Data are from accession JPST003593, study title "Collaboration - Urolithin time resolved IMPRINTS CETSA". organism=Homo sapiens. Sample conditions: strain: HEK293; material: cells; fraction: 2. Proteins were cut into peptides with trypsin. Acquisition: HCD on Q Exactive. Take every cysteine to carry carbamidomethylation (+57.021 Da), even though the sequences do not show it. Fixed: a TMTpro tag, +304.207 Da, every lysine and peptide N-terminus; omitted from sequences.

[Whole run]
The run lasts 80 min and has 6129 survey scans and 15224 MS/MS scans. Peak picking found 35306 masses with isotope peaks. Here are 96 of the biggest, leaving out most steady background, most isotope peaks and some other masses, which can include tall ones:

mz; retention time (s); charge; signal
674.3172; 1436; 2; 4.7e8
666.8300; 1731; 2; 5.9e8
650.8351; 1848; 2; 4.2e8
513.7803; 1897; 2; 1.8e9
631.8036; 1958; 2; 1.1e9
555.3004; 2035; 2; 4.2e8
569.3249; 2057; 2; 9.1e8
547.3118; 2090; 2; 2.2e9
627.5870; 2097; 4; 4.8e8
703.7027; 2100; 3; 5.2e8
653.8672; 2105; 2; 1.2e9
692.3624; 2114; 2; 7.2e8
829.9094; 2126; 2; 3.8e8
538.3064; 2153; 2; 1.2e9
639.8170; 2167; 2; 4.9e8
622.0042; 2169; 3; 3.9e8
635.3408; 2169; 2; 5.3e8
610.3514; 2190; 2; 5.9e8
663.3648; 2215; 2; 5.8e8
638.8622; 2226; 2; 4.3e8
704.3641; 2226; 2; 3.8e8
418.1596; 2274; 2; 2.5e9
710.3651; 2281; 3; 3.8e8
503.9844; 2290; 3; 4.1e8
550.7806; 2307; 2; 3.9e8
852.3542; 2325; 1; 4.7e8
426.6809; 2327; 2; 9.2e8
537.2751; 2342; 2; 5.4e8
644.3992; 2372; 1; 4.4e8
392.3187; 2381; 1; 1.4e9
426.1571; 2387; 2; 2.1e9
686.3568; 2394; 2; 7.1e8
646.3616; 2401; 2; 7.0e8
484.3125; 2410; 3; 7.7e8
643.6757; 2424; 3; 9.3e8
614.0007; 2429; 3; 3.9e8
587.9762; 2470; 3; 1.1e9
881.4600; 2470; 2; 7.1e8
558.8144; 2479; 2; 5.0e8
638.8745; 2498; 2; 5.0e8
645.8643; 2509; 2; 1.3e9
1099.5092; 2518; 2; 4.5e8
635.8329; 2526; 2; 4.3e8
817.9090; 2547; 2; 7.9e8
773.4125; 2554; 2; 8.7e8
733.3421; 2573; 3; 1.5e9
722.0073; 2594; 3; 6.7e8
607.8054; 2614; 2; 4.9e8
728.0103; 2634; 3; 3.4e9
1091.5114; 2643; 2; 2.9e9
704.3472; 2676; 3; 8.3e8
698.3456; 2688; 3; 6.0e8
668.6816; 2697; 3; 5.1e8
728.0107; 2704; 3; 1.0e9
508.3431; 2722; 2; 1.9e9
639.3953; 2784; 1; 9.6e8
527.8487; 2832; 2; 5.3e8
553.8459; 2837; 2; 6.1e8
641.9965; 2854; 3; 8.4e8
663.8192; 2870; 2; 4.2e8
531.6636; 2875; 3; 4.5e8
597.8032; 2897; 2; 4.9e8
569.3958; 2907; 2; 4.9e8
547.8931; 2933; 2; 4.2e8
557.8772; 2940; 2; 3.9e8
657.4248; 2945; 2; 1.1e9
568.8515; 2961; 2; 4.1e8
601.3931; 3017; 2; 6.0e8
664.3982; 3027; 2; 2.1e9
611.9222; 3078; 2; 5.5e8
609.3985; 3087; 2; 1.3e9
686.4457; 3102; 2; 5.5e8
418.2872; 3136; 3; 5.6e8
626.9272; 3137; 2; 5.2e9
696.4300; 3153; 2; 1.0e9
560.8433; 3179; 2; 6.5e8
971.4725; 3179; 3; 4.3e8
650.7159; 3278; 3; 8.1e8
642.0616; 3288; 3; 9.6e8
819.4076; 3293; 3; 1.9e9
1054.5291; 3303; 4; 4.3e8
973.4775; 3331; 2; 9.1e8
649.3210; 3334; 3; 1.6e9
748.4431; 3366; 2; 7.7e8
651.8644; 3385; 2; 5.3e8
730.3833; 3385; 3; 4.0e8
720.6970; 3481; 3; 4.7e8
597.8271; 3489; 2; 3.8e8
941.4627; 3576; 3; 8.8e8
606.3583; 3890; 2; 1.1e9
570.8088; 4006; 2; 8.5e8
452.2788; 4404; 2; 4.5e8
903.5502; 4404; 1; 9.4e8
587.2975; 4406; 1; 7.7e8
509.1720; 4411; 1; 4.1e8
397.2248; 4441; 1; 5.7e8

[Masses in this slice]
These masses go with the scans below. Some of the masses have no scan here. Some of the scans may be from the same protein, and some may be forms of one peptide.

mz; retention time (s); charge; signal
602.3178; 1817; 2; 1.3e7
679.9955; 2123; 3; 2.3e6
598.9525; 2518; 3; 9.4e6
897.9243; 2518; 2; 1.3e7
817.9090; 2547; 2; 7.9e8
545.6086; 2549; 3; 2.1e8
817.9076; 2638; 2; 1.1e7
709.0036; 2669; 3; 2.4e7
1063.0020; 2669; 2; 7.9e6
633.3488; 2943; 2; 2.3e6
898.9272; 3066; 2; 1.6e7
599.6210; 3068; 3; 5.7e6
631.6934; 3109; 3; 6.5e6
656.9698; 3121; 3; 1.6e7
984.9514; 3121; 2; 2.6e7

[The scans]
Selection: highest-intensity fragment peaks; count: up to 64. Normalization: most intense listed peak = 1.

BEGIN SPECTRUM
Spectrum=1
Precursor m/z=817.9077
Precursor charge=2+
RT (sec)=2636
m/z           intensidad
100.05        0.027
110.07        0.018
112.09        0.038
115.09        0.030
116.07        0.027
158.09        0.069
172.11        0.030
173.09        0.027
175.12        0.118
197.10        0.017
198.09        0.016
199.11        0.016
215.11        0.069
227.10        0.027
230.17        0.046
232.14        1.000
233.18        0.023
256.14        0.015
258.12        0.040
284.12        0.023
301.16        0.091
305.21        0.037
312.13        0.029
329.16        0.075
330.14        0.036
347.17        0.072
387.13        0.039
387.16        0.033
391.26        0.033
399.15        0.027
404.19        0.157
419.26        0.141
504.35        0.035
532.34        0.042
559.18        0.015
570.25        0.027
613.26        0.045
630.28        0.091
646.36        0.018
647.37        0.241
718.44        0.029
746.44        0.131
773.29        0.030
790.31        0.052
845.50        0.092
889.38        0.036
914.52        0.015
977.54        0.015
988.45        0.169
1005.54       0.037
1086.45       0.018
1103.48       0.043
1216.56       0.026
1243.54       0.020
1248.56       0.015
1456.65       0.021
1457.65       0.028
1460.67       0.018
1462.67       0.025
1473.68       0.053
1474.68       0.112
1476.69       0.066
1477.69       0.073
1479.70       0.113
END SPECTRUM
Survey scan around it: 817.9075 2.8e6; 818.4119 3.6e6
Candidates, best first:
  NIDVVCPEGDGR - secure
Protein: Protease 1 (P15636, Achromobacter lyticus), a common contaminant
What each peak is: imm R-NH3 at 112.09, y1-NH3+ at 158.09, y1+ at 175.12, int PE-CO at 199.11, y2-NH3+ at 215.11, int PE at 227.10, y2+ at 232.14, int PEG at 284.12, whole tag at 305.21, y3-H2O+ at 329.16, y3-NH3+ at 330.14, y3+ at 347.17, int CPE at 387.13, y4-NH3+ at 387.16, a1+ at 391.26, int PEGD at 399.15, y4+ at 404.19, b1+ at 419.26, a2+ at 504.35, b2+ at 532.34, y6-NH3+ at 613.26, y6+ at 630.28, b3+ at 647.37, a4+ at 718.44, b4+ at 746.44, y7-NH3+ at 773.29, y7+ at 790.31, b5+ at 845.50, y8+ at 889.38, a6+ at 977.54, y9+ at 988.45, b6+ at 1005.54, y10-NH3+ at 1086.45, y10+ at 1103.48, y11+ at 1216.56

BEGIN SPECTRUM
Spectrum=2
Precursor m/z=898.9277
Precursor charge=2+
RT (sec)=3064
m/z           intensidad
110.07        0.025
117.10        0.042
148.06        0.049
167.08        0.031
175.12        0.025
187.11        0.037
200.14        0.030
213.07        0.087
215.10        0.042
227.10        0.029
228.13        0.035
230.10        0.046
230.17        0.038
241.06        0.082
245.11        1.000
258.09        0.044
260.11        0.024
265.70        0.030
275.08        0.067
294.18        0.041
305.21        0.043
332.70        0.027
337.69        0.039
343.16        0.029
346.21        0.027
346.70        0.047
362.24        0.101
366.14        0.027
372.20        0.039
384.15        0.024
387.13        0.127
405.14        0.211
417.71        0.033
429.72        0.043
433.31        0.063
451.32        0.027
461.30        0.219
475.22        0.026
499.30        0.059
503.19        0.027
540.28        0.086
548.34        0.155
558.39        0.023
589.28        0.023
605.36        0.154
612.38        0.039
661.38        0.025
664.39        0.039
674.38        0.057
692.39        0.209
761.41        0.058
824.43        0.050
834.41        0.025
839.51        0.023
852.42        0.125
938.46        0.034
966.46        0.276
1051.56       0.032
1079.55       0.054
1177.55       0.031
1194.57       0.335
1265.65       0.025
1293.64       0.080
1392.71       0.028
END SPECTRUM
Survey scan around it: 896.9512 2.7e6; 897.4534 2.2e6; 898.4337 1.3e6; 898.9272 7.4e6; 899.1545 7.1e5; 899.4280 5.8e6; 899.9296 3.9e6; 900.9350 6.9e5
Candidates, best first:
  GVSGSCNIDVVCPE - secure
Protein: Protease 1 (P15636, Achromobacter lyticus), a common contaminant
What each peak is: y1+ at 148.06, int VS at 187.11, int NI-CO at 200.14, int DV at 215.10, y2-H2O+ at 227.10, int NI at 228.13, int CP-CO at 230.10, y2+ at 245.11, int CP at 258.09, int VC at 260.11, int CN at 275.08, whole tag at 305.21, int NID at 343.16, b1+ at 362.24, y3-H2O+ at 387.13, y3+ at 405.14, a2+ at 433.31, b2+ at 461.30, int CNID at 503.19, b3+ at 548.34, b4+ at 605.36, a5+ at 664.39, b5-H2O+ at 674.38, b5+ at 692.39, a6+ at 824.43, b6-H2O+ at 834.41, b6+ at 852.42, a7+ at 938.46, b7+ at 966.46, a8+ at 1051.56, b8+ at 1079.55, b9-NH3+ at 1177.55, b9+ at 1194.57, a10+ at 1265.65, b10+ at 1293.64, b11+ at 1392.71

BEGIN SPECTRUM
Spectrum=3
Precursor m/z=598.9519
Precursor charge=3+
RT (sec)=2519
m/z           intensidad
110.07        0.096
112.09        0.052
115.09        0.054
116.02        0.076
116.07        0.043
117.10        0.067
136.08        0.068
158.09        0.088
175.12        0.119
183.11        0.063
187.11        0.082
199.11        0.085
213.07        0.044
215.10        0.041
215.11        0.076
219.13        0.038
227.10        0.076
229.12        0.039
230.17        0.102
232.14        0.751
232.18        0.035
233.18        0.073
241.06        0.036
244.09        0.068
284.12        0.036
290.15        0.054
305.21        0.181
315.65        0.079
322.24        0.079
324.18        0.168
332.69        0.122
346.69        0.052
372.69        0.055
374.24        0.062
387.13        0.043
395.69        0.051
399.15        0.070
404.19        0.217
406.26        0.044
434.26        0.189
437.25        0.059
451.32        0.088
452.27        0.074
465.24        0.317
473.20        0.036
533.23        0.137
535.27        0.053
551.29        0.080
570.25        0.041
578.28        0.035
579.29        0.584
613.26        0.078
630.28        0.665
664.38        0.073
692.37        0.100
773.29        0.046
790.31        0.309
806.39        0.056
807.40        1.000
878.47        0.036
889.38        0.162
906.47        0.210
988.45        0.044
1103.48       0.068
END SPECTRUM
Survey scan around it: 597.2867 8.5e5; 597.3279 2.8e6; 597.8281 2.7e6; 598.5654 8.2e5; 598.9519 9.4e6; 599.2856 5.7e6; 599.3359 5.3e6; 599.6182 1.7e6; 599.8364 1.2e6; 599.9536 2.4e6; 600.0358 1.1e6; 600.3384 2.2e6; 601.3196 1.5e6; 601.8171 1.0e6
Compared with scan 1, the neutral mass is about 160.03 Da heavier. Shared peaks include that scan's y1+, y2+, y4+, y6+, y7+, y8+, y9+ and y10+. Moved by the same mass: that scan's b1+ to 579.29 (b2+ here), b2+ to 692.37 (b3+ here), b3+ to 807.40 (b4+ here), b4+ to 906.47 (b5+ here).
Candidates, best first:
  CNIDVVCPEGDGR - secure
Protein: Protease 1 (P15636, Achromobacter lyticus), a common contaminant
What each peak is: imm R-NH3 at 112.09, y1-NH3+ at 158.09, y1+ at 175.12, int DV-CO at 187.11, int PE-CO at 199.11, int DV at 215.10, y2-NH3+ at 215.11, int PE at 227.10, int ID at 229.12, y2+ at 232.14, int PEG at 284.12, whole tag at 305.21, y6++ at 315.65, int CPE at 387.13, int PEGD at 399.15, y4+ at 404.19, a1+ at 437.25, b1+ at 465.24, y5+ at 533.23, a2+ at 551.29, b2+ at 579.29, y6-NH3+ at 613.26, y6+ at 630.28, a3+ at 664.38, b3+ at 692.37, y7-NH3+ at 773.29, y7+ at 790.31, b4+ at 807.40, a5+ at 878.47, y8+ at 889.38, b5+ at 906.47, y9+ at 988.45, y10+ at 1103.48

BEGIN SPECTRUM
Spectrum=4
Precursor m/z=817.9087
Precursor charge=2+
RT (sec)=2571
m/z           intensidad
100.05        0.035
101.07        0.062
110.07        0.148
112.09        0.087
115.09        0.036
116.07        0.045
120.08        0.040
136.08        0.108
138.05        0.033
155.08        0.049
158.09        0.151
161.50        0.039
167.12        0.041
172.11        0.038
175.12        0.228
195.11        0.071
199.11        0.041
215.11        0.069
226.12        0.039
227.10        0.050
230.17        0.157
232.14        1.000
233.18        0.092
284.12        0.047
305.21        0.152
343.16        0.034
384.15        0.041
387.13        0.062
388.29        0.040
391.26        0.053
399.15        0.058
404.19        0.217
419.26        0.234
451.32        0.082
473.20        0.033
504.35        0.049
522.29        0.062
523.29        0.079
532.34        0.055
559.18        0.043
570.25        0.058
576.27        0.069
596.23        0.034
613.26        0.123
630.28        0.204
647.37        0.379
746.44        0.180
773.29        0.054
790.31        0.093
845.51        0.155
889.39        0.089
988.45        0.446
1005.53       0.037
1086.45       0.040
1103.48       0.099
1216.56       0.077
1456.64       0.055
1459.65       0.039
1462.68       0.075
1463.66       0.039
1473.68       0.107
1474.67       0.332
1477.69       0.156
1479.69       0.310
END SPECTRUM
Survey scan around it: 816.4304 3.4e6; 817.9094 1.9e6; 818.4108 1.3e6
The same precursor as scan 1. Shared peaks include that scan's y2+, y4+, y6+, y7+, y8+, y9+, y10+ and y11+.
Candidates, best first:
  NIDVVCPEGDGR - secure
Protein: Protease 1 (P15636, Achromobacter lyticus), a common contaminant
What each peak is: imm R-NH3 at 112.09, y1-NH3+ at 158.09, y1+ at 175.12, int PE-CO at 199.11, y2-NH3+ at 215.11, int PE at 227.10, y2+ at 232.14, int PEG at 284.12, whole tag at 305.21, int CPE at 387.13, a1+ at 391.26, int PEGD at 399.15, y4+ at 404.19, b1+ at 419.26, a2+ at 504.35, b2+ at 532.34, y6-NH3+ at 613.26, y6+ at 630.28, b3+ at 647.37, b4+ at 746.44, y7-NH3+ at 773.29, y7+ at 790.31, b5+ at 845.51, y8+ at 889.39, y9+ at 988.45, b6+ at 1005.53, y10-NH3+ at 1086.45, y10+ at 1103.48, y11+ at 1216.56

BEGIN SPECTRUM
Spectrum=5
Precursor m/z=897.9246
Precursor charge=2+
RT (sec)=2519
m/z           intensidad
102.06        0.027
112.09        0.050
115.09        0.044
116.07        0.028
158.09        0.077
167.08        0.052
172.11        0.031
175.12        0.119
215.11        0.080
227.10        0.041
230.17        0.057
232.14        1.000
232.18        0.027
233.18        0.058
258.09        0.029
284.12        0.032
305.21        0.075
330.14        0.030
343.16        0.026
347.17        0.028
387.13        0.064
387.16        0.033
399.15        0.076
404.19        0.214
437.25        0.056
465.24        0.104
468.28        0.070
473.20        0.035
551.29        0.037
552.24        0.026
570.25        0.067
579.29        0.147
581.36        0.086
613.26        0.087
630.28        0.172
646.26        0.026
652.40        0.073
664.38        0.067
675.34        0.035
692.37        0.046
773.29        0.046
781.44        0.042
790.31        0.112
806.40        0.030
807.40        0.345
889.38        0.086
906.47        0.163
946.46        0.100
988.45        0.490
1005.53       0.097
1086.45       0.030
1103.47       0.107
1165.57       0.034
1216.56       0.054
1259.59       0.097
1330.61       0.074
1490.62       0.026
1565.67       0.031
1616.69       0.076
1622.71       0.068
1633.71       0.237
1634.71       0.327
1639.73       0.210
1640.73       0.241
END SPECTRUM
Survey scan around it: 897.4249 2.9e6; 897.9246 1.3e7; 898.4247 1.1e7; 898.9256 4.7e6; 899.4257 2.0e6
The same neutral mass as scan 3, at another charge and at about the same time. Recurring here: that scan's y1+, y2+, y4+, y6+, y7+, y8+, y9+ and y10+.
Candidates, best first:
  CNIDVVCPEGDGR - secure
Protein: Protease 1 (P15636, Achromobacter lyticus), a common contaminant
What each peak is: imm E at 102.06, imm R-NH3 at 112.09, y1-NH3+ at 158.09, y1+ at 175.12, y2-NH3+ at 215.11, int PE at 227.10, y2+ at 232.14, int CP at 258.09, int PEG at 284.12, whole tag at 305.21, y3-NH3+ at 330.14, int NID at 343.16, y3+ at 347.17, int CPE at 387.13, y4-NH3+ at 387.16, int PEGD at 399.15, y4+ at 404.19, a1+ at 437.25, b1+ at 465.24, a2+ at 551.29, y10++ at 552.24, b2+ at 579.29, y6-NH3+ at 613.26, y6+ at 630.28, a3+ at 664.38, b3-NH3+ at 675.34, b3+ at 692.37, y7-NH3+ at 773.29, y7+ at 790.31, b4+ at 807.40, y8+ at 889.38, b5+ at 906.47, y9+ at 988.45, b6+ at 1005.53, y10-NH3+ at 1086.45, y10+ at 1103.47, b7+ at 1165.57, y11+ at 1216.56, y12+ at 1330.61

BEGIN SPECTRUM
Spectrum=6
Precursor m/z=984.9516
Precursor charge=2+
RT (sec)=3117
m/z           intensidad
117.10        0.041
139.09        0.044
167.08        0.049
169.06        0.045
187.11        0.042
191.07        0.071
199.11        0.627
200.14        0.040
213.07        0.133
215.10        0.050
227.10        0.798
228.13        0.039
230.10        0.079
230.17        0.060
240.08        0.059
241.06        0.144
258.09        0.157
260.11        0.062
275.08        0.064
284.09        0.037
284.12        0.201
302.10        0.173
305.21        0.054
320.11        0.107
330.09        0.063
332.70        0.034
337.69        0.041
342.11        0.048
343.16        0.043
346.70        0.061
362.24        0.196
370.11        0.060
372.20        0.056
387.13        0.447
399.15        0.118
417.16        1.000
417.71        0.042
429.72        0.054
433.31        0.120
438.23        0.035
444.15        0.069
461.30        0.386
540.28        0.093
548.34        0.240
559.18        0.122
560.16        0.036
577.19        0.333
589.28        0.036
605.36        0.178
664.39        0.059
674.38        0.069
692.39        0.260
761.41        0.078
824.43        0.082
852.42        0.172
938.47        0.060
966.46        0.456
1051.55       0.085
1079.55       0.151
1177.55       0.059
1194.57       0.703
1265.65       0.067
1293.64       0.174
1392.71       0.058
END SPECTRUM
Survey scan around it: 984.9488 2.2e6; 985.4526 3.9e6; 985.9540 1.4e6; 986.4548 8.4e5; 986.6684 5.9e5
Compared with scan 2, this peptide measures about 172.05 Da heavier. Recurring here: that scan's b4+, b5+, b6+, b7+, b8+, b9+, b10+ and b11+. Shifted by that mass: scan 2's y1+ to 320.11 (y3+ here), y2+ to 417.16 (y4+ here), y3+ to 577.19 (y5+ here).
Candidates, best first:
  GVSGSCNIDVVCPEGD - secure
Protein: Protease 1 (P15636, Achromobacter lyticus), a common contaminant
What each peak is: int VS at 187.11, y2+ at 191.07, int PE-CO at 199.11, int NI-CO at 200.14, int DV at 215.10, int PE at 227.10, int NI at 228.13, int CP-CO at 230.10, int CP at 258.09, int VC at 260.11, int CN at 275.08, int PEG at 284.12, y3-H2O+ at 302.10, whole tag at 305.21, y3+ at 320.11, int NID at 343.16, b1+ at 362.24, int CPE at 387.13, y4-H2O+ at 399.15, y4+ at 417.16, a2+ at 433.31, int CPEG at 444.15, b2+ at 461.30, b3+ at 548.34, y5-H2O+ at 559.18, y5+ at 577.19, b4+ at 605.36, a5+ at 664.39, b5-H2O+ at 674.38, b5+ at 692.39, a6+ at 824.43, b6+ at 852.42, a7+ at 938.47, b7+ at 966.46, a8+ at 1051.55, b8+ at 1079.55, b9-NH3+ at 1177.55, b9+ at 1194.57, a10+ at 1265.65, b10+ at 1293.64, b11+ at 1392.71

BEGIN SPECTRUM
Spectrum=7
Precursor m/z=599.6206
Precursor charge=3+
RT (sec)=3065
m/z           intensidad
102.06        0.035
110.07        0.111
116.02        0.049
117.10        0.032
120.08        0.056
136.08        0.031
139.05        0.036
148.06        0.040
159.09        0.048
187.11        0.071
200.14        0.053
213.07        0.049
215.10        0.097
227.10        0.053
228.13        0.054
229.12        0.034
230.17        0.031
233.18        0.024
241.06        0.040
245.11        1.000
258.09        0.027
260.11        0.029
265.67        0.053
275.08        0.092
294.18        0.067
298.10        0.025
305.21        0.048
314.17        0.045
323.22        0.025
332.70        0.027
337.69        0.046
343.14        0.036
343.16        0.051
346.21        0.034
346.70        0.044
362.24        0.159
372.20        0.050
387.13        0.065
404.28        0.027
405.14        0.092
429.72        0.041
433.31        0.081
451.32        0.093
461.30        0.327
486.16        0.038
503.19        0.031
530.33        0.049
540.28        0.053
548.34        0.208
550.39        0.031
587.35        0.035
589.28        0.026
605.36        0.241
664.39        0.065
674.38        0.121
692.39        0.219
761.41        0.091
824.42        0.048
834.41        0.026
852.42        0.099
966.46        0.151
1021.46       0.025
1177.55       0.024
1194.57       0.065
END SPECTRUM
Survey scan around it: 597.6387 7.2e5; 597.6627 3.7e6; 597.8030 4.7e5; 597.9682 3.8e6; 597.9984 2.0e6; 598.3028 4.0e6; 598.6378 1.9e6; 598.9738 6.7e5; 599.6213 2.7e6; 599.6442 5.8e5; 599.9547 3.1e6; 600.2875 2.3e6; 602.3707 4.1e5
Same neutral mass as scan 2, in a different charge state and at about the same time. Shared peaks include that scan's b4+, b5+, b6+, b7+, b9+, y1+, y2+ and y3+.
Candidates, best first:
  GVSGSCNIDVVCPE - secure
Protein: Protease 1 (P15636, Achromobacter lyticus), a common contaminant
What each peak is: imm E at 102.06, y1+ at 148.06, int VS at 187.11, int NI-CO at 200.14, int DV at 215.10, y2-H2O+ at 227.10, int NI at 228.13, int ID at 229.12, y2+ at 245.11, int CP at 258.09, int VC at 260.11, int CN at 275.08, whole tag at 305.21, int DVV at 314.17, int NID at 343.16, b1+ at 362.24, y3-H2O+ at 387.13, y3+ at 405.14, a2+ at 433.31, b2+ at 461.30, int CNID at 503.19, b3-H2O+ at 530.33, b3+ at 548.34, b4-H2O+ at 587.35, b4+ at 605.36, a5+ at 664.39, b5-H2O+ at 674.38, b5+ at 692.39, a6+ at 824.42, b6-H2O+ at 834.41, b6+ at 852.42, b7+ at 966.46, b9-NH3+ at 1177.55, b9+ at 1194.57

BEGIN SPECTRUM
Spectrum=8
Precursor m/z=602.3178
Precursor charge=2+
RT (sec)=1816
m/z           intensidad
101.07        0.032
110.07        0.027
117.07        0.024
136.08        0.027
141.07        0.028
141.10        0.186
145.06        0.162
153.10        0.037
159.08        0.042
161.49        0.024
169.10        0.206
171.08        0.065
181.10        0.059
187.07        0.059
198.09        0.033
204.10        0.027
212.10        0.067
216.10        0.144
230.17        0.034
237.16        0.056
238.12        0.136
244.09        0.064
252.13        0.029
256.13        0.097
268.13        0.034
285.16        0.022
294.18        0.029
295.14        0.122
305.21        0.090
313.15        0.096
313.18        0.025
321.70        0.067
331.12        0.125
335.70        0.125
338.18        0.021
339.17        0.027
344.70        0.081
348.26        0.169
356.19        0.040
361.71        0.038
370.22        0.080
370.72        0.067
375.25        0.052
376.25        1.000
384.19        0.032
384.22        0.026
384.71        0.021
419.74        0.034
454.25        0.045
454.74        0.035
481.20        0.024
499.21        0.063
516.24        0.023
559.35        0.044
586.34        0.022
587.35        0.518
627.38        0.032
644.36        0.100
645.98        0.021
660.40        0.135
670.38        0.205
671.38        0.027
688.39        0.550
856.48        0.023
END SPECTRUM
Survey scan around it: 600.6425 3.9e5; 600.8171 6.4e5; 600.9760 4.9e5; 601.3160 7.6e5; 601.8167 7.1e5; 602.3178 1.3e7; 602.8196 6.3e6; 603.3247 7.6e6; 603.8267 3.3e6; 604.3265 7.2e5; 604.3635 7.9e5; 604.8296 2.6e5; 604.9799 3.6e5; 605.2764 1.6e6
Candidates, best first:
  APNTPASGAN - secure
Protein: Protease 1 (P15636, Achromobacter lyticus), a common contaminant
What each peak is: int SG-CO at 117.07, int AS-H2O at 141.07, int PA-CO at 141.10, int SG at 145.06, int AS at 159.08, int PA at 169.10, y2-NH3+ at 187.07, int NT-H2O at 198.09, y2+ at 204.10, int PN at 212.10, int NT at 216.10, int PAS-H2O at 238.12, y3-NH3+ at 244.09, int PAS at 256.13, int PNT-H2O at 295.14, whole tag at 305.21, int PNT at 313.15, y4-NH3+ at 331.12, a1+ at 348.26, b1+ at 376.25, int NTPA at 384.19, y6-NH3+ at 499.21, y6+ at 516.24, a3+ at 559.35, b3+ at 587.35, a4+ at 660.40, b4-H2O+ at 670.38, b4+ at 688.39, b6+ at 856.48

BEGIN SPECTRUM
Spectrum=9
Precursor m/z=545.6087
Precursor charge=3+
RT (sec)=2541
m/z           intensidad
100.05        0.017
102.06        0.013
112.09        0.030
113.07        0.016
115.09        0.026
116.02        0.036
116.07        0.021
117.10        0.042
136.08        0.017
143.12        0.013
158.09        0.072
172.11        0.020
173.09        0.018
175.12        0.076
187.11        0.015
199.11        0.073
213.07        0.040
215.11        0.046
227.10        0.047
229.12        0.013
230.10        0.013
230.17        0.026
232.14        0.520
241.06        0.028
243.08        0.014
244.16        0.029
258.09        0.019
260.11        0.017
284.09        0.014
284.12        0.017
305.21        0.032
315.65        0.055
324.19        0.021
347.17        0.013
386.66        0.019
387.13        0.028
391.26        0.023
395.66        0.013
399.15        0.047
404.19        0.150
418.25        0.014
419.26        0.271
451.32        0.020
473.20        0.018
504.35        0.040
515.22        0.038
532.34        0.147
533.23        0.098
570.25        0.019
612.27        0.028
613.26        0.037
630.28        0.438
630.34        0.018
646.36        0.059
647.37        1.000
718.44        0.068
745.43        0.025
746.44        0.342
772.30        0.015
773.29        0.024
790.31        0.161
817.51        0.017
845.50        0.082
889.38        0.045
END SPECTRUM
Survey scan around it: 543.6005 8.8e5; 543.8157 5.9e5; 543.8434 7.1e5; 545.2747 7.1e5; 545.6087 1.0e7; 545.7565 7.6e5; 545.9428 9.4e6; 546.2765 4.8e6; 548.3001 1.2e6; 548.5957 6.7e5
Same neutral mass as scan 4, in a different charge state. Shared peaks include scan 4's b4+, b5+, y1+, y2+, y4+, y6+, y7+ and y8+.
Candidates, best first:
  NIDVVCPEGDGR - secure
Protein: Protease 1 (P15636, Achromobacter lyticus), a common contaminant
What each peak is: imm E at 102.06, imm R-NH3 at 112.09, y1-NH3+ at 158.09, y1+ at 175.12, int PE-CO at 199.11, y2-NH3+ at 215.11, int PE at 227.10, int ID at 229.12, int CP-CO at 230.10, y2+ at 232.14, int CP at 258.09, int VC at 260.11, int PEG at 284.12, whole tag at 305.21, y6++ at 315.65, y3+ at 347.17, y7-H2O++ at 386.66, int CPE at 387.13, a1+ at 391.26, y7++ at 395.66, int PEGD at 399.15, y4+ at 404.19, b1+ at 419.26, a2+ at 504.35, y5-H2O+ at 515.22, b2+ at 532.34, y5+ at 533.23, y6-H2O+ at 612.27, y6-NH3+ at 613.26, y6+ at 630.28, b3-NH3+ at 630.34, b3+ at 647.37, a4+ at 718.44, b4+ at 746.44, y7-H2O+ at 772.30, y7-NH3+ at 773.29, y7+ at 790.31, a5+ at 817.51, b5+ at 845.50, y8+ at 889.38

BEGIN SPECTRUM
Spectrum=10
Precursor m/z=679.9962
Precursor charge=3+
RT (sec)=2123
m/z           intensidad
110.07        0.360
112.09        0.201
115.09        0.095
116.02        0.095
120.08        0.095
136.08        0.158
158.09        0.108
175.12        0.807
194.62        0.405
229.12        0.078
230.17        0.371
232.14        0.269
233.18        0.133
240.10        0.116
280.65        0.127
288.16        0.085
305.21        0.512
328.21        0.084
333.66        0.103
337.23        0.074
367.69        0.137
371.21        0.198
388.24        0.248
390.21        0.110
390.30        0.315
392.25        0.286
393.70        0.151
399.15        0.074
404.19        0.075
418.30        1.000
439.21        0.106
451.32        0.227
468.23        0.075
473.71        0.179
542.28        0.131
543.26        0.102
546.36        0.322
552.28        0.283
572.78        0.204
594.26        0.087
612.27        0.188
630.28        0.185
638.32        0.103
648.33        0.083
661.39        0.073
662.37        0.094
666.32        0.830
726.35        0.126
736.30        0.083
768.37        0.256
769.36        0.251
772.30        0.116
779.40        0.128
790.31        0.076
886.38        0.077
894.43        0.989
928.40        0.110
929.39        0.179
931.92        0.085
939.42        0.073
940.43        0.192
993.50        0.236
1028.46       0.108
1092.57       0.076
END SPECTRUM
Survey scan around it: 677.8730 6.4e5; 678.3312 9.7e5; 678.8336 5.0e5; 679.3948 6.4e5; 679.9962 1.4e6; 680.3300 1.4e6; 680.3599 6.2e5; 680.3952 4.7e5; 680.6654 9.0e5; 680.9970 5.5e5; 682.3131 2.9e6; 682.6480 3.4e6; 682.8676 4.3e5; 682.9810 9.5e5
Candidates, best first:
  SCNIDVVCPEGDGRR - secure
Protein: Protease 1 (P15636, Achromobacter lyticus), a common contaminant
What each peak is: imm R-NH3 at 112.09, y1-NH3+ at 158.09, y1+ at 175.12, y3++ at 194.62, int ID at 229.12, y5++ at 280.65, whole tag at 305.21, y3-NH3+ at 371.21, y3+ at 388.24, b1+ at 392.25, y7++ at 393.70, int PEGD at 399.15, y8++ at 473.71, y5-H2O+ at 542.28, y5-NH3+ at 543.26, b2+ at 552.28, y10++ at 572.78, int PEGDGR at 612.27, a3+ at 638.32, b3+ at 666.32, y7-H2O+ at 768.37, y7-NH3+ at 769.36, b4+ at 779.40, b5+ at 894.43, y8-H2O+ at 928.40, y8-NH3+ at 929.39, b6+ at 993.50, y9-NH3+ at 1028.46, b7+ at 1092.57

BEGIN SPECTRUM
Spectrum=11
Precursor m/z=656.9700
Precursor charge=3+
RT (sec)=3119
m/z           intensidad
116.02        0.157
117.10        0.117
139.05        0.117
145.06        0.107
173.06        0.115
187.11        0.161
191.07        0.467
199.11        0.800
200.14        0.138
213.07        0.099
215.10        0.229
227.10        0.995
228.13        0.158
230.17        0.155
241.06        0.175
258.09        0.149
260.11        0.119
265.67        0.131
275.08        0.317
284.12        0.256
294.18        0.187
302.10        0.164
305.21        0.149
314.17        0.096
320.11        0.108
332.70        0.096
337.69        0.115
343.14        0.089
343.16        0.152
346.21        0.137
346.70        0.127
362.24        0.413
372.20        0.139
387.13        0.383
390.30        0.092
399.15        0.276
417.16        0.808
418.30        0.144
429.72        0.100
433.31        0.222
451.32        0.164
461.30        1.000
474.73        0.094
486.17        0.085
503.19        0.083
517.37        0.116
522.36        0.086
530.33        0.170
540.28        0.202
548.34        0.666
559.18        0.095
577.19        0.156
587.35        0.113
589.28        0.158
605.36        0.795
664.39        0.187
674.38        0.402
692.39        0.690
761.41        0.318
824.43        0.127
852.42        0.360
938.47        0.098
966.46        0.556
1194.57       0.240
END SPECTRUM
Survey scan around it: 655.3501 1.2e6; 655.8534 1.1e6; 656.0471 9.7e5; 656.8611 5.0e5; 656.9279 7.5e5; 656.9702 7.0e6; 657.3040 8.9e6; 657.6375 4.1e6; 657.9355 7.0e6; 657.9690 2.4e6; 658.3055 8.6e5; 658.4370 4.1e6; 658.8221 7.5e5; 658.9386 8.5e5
Same neutral mass as scan 6, at another charge and at about the same time. Recurring here: scan 6's b5+, b6+, b7+, b9+, y2+, y3+, y4+ and y5+.
Candidates, best first:
  GVSGSCNIDVVCPEGD - secure
Protein: Protease 1 (P15636, Achromobacter lyticus), a common contaminant
What each peak is: int SG at 145.06, y2-H2O+ at 173.06, int VS at 187.11, y2+ at 191.07, int PE-CO at 199.11, int NI-CO at 200.14, int DV at 215.10, int PE at 227.10, int NI at 228.13, int CP at 258.09, int VC at 260.11, int CN at 275.08, int PEG at 284.12, y3-H2O+ at 302.10, whole tag at 305.21, int DVV at 314.17, y3+ at 320.11, int NID at 343.16, b1+ at 362.24, int CPE at 387.13, y4-H2O+ at 399.15, y4+ at 417.16, a2+ at 433.31, b2+ at 461.30, int CNID at 503.19, b3-H2O+ at 530.33, b3+ at 548.34, y5-H2O+ at 559.18, y5+ at 577.19, b4-H2O+ at 587.35, b4+ at 605.36, a5+ at 664.39, b5-H2O+ at 674.38, b5+ at 692.39, a6+ at 824.43, b6+ at 852.42, a7+ at 938.47, b7+ at 966.46, b9+ at 1194.57

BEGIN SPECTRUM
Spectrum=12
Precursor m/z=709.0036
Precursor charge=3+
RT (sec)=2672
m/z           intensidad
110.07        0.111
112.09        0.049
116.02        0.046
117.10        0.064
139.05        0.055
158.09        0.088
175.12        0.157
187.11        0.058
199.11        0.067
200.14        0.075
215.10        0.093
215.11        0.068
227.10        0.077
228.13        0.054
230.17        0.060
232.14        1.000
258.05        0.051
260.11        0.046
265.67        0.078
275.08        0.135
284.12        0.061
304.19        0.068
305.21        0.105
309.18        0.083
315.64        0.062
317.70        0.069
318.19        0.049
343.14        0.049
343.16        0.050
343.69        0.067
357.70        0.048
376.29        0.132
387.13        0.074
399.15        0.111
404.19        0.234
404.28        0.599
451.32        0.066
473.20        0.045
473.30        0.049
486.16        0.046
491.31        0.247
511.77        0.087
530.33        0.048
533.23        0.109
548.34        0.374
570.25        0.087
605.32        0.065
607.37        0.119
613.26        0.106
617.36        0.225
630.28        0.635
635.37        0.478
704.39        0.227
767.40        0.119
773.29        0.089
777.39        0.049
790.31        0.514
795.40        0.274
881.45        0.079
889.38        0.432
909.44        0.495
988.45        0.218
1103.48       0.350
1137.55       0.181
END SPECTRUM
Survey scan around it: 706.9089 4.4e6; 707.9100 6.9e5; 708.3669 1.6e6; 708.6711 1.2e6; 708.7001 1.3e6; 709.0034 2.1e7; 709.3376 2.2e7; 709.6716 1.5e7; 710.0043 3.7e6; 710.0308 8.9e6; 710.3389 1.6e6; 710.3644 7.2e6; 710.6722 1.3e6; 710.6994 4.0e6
Relative to scan 5, this peptide measures about 330.15 Da heavier. Recurring here: scan 5's y1+, y2+, y4+, y6+, y7+, y8+, y9+ and y10+. Shifted by that mass: that scan's b1+ to 795.40 (b5+ here), b2+ to 909.44 (b6+ here), b4+ to 1137.55 (b8+ here).
Candidates, best first:
  VSGSCNIDVVCPEGDGR - secure
Protein: Protease 1 (P15636, Achromobacter lyticus), a common contaminant
What each peak is: imm R-NH3 at 112.09, y1-NH3+ at 158.09, y1+ at 175.12, int DV-CO at 187.11, int PE-CO at 199.11, int NI-CO at 200.14, int DV at 215.10, y2-NH3+ at 215.11, int PE at 227.10, int NI at 228.13, y2+ at 232.14, int VC at 260.11, int CN at 275.08, int PEG at 284.12, whole tag at 305.21, y6++ at 315.64, int NID at 343.16, a1+ at 376.29, int CPE at 387.13, int PEGD at 399.15, y4+ at 404.19, b1+ at 404.28, b2-H2O+ at 473.30, b2+ at 491.31, b3-H2O+ at 530.33, y5+ at 533.23, b3+ at 548.34, a4+ at 607.37, y6-NH3+ at 613.26, b4-H2O+ at 617.36, y6+ at 630.28, b4+ at 635.37, a5+ at 767.40, y7-NH3+ at 773.29, b5-H2O+ at 777.39, y7+ at 790.31, b5+ at 795.40, a6+ at 881.45, y8+ at 889.38, b6+ at 909.44, y9+ at 988.45, y10+ at 1103.48, b8+ at 1137.55

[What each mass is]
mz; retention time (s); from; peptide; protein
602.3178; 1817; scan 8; APNTPASGAN; Protease 1 (P15636) of Achromobacter lyticus, a contaminant
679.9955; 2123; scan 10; SCNIDVVCPEGDGRR; Protease 1 (P15636) of Achromobacter lyticus, a contaminant
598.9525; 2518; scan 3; CNIDVVCPEGDGR; Protease 1 (P15636) of Achromobacter lyticus, a contaminant
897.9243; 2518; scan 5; CNIDVVCPEGDGR; Protease 1 (P15636) of Achromobacter lyticus, a contaminant
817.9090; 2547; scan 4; NIDVVCPEGDGR; Protease 1 (P15636) of Achromobacter lyticus, a contaminant
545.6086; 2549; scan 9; NIDVVCPEGDGR; Protease 1 (P15636) of Achromobacter lyticus, a contaminant
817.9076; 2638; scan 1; NIDVVCPEGDGR; Protease 1 (P15636) of Achromobacter lyticus, a contaminant
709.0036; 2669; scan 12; VSGSCNIDVVCPEGDGR; Protease 1 (P15636) of Achromobacter lyticus, a contaminant
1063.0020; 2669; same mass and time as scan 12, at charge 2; VSGSCNIDVVCPEGDGR; Protease 1 (P15636) of Achromobacter lyticus, a contaminant
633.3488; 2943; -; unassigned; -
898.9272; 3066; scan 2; GVSGSCNIDVVCPE; Protease 1 (P15636) of Achromobacter lyticus, a contaminant
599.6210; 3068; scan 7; GVSGSCNIDVVCPE; Protease 1 (P15636) of Achromobacter lyticus, a contaminant
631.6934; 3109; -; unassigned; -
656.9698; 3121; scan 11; GVSGSCNIDVVCPEGD; Protease 1 (P15636) of Achromobacter lyticus, a contaminant
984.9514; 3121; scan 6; GVSGSCNIDVVCPEGD; Protease 1 (P15636) of Achromobacter lyticus, a contaminant

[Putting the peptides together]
- Scans 1, 2, 3, 4, 5, 6, 7, 8, 9, 10, 11 and 12: 7 peptides of Protease 1 (P15636, Achromobacter lyticus), a common contaminant. These scans cover residues 206-224 and 287-296 of its 653 residues.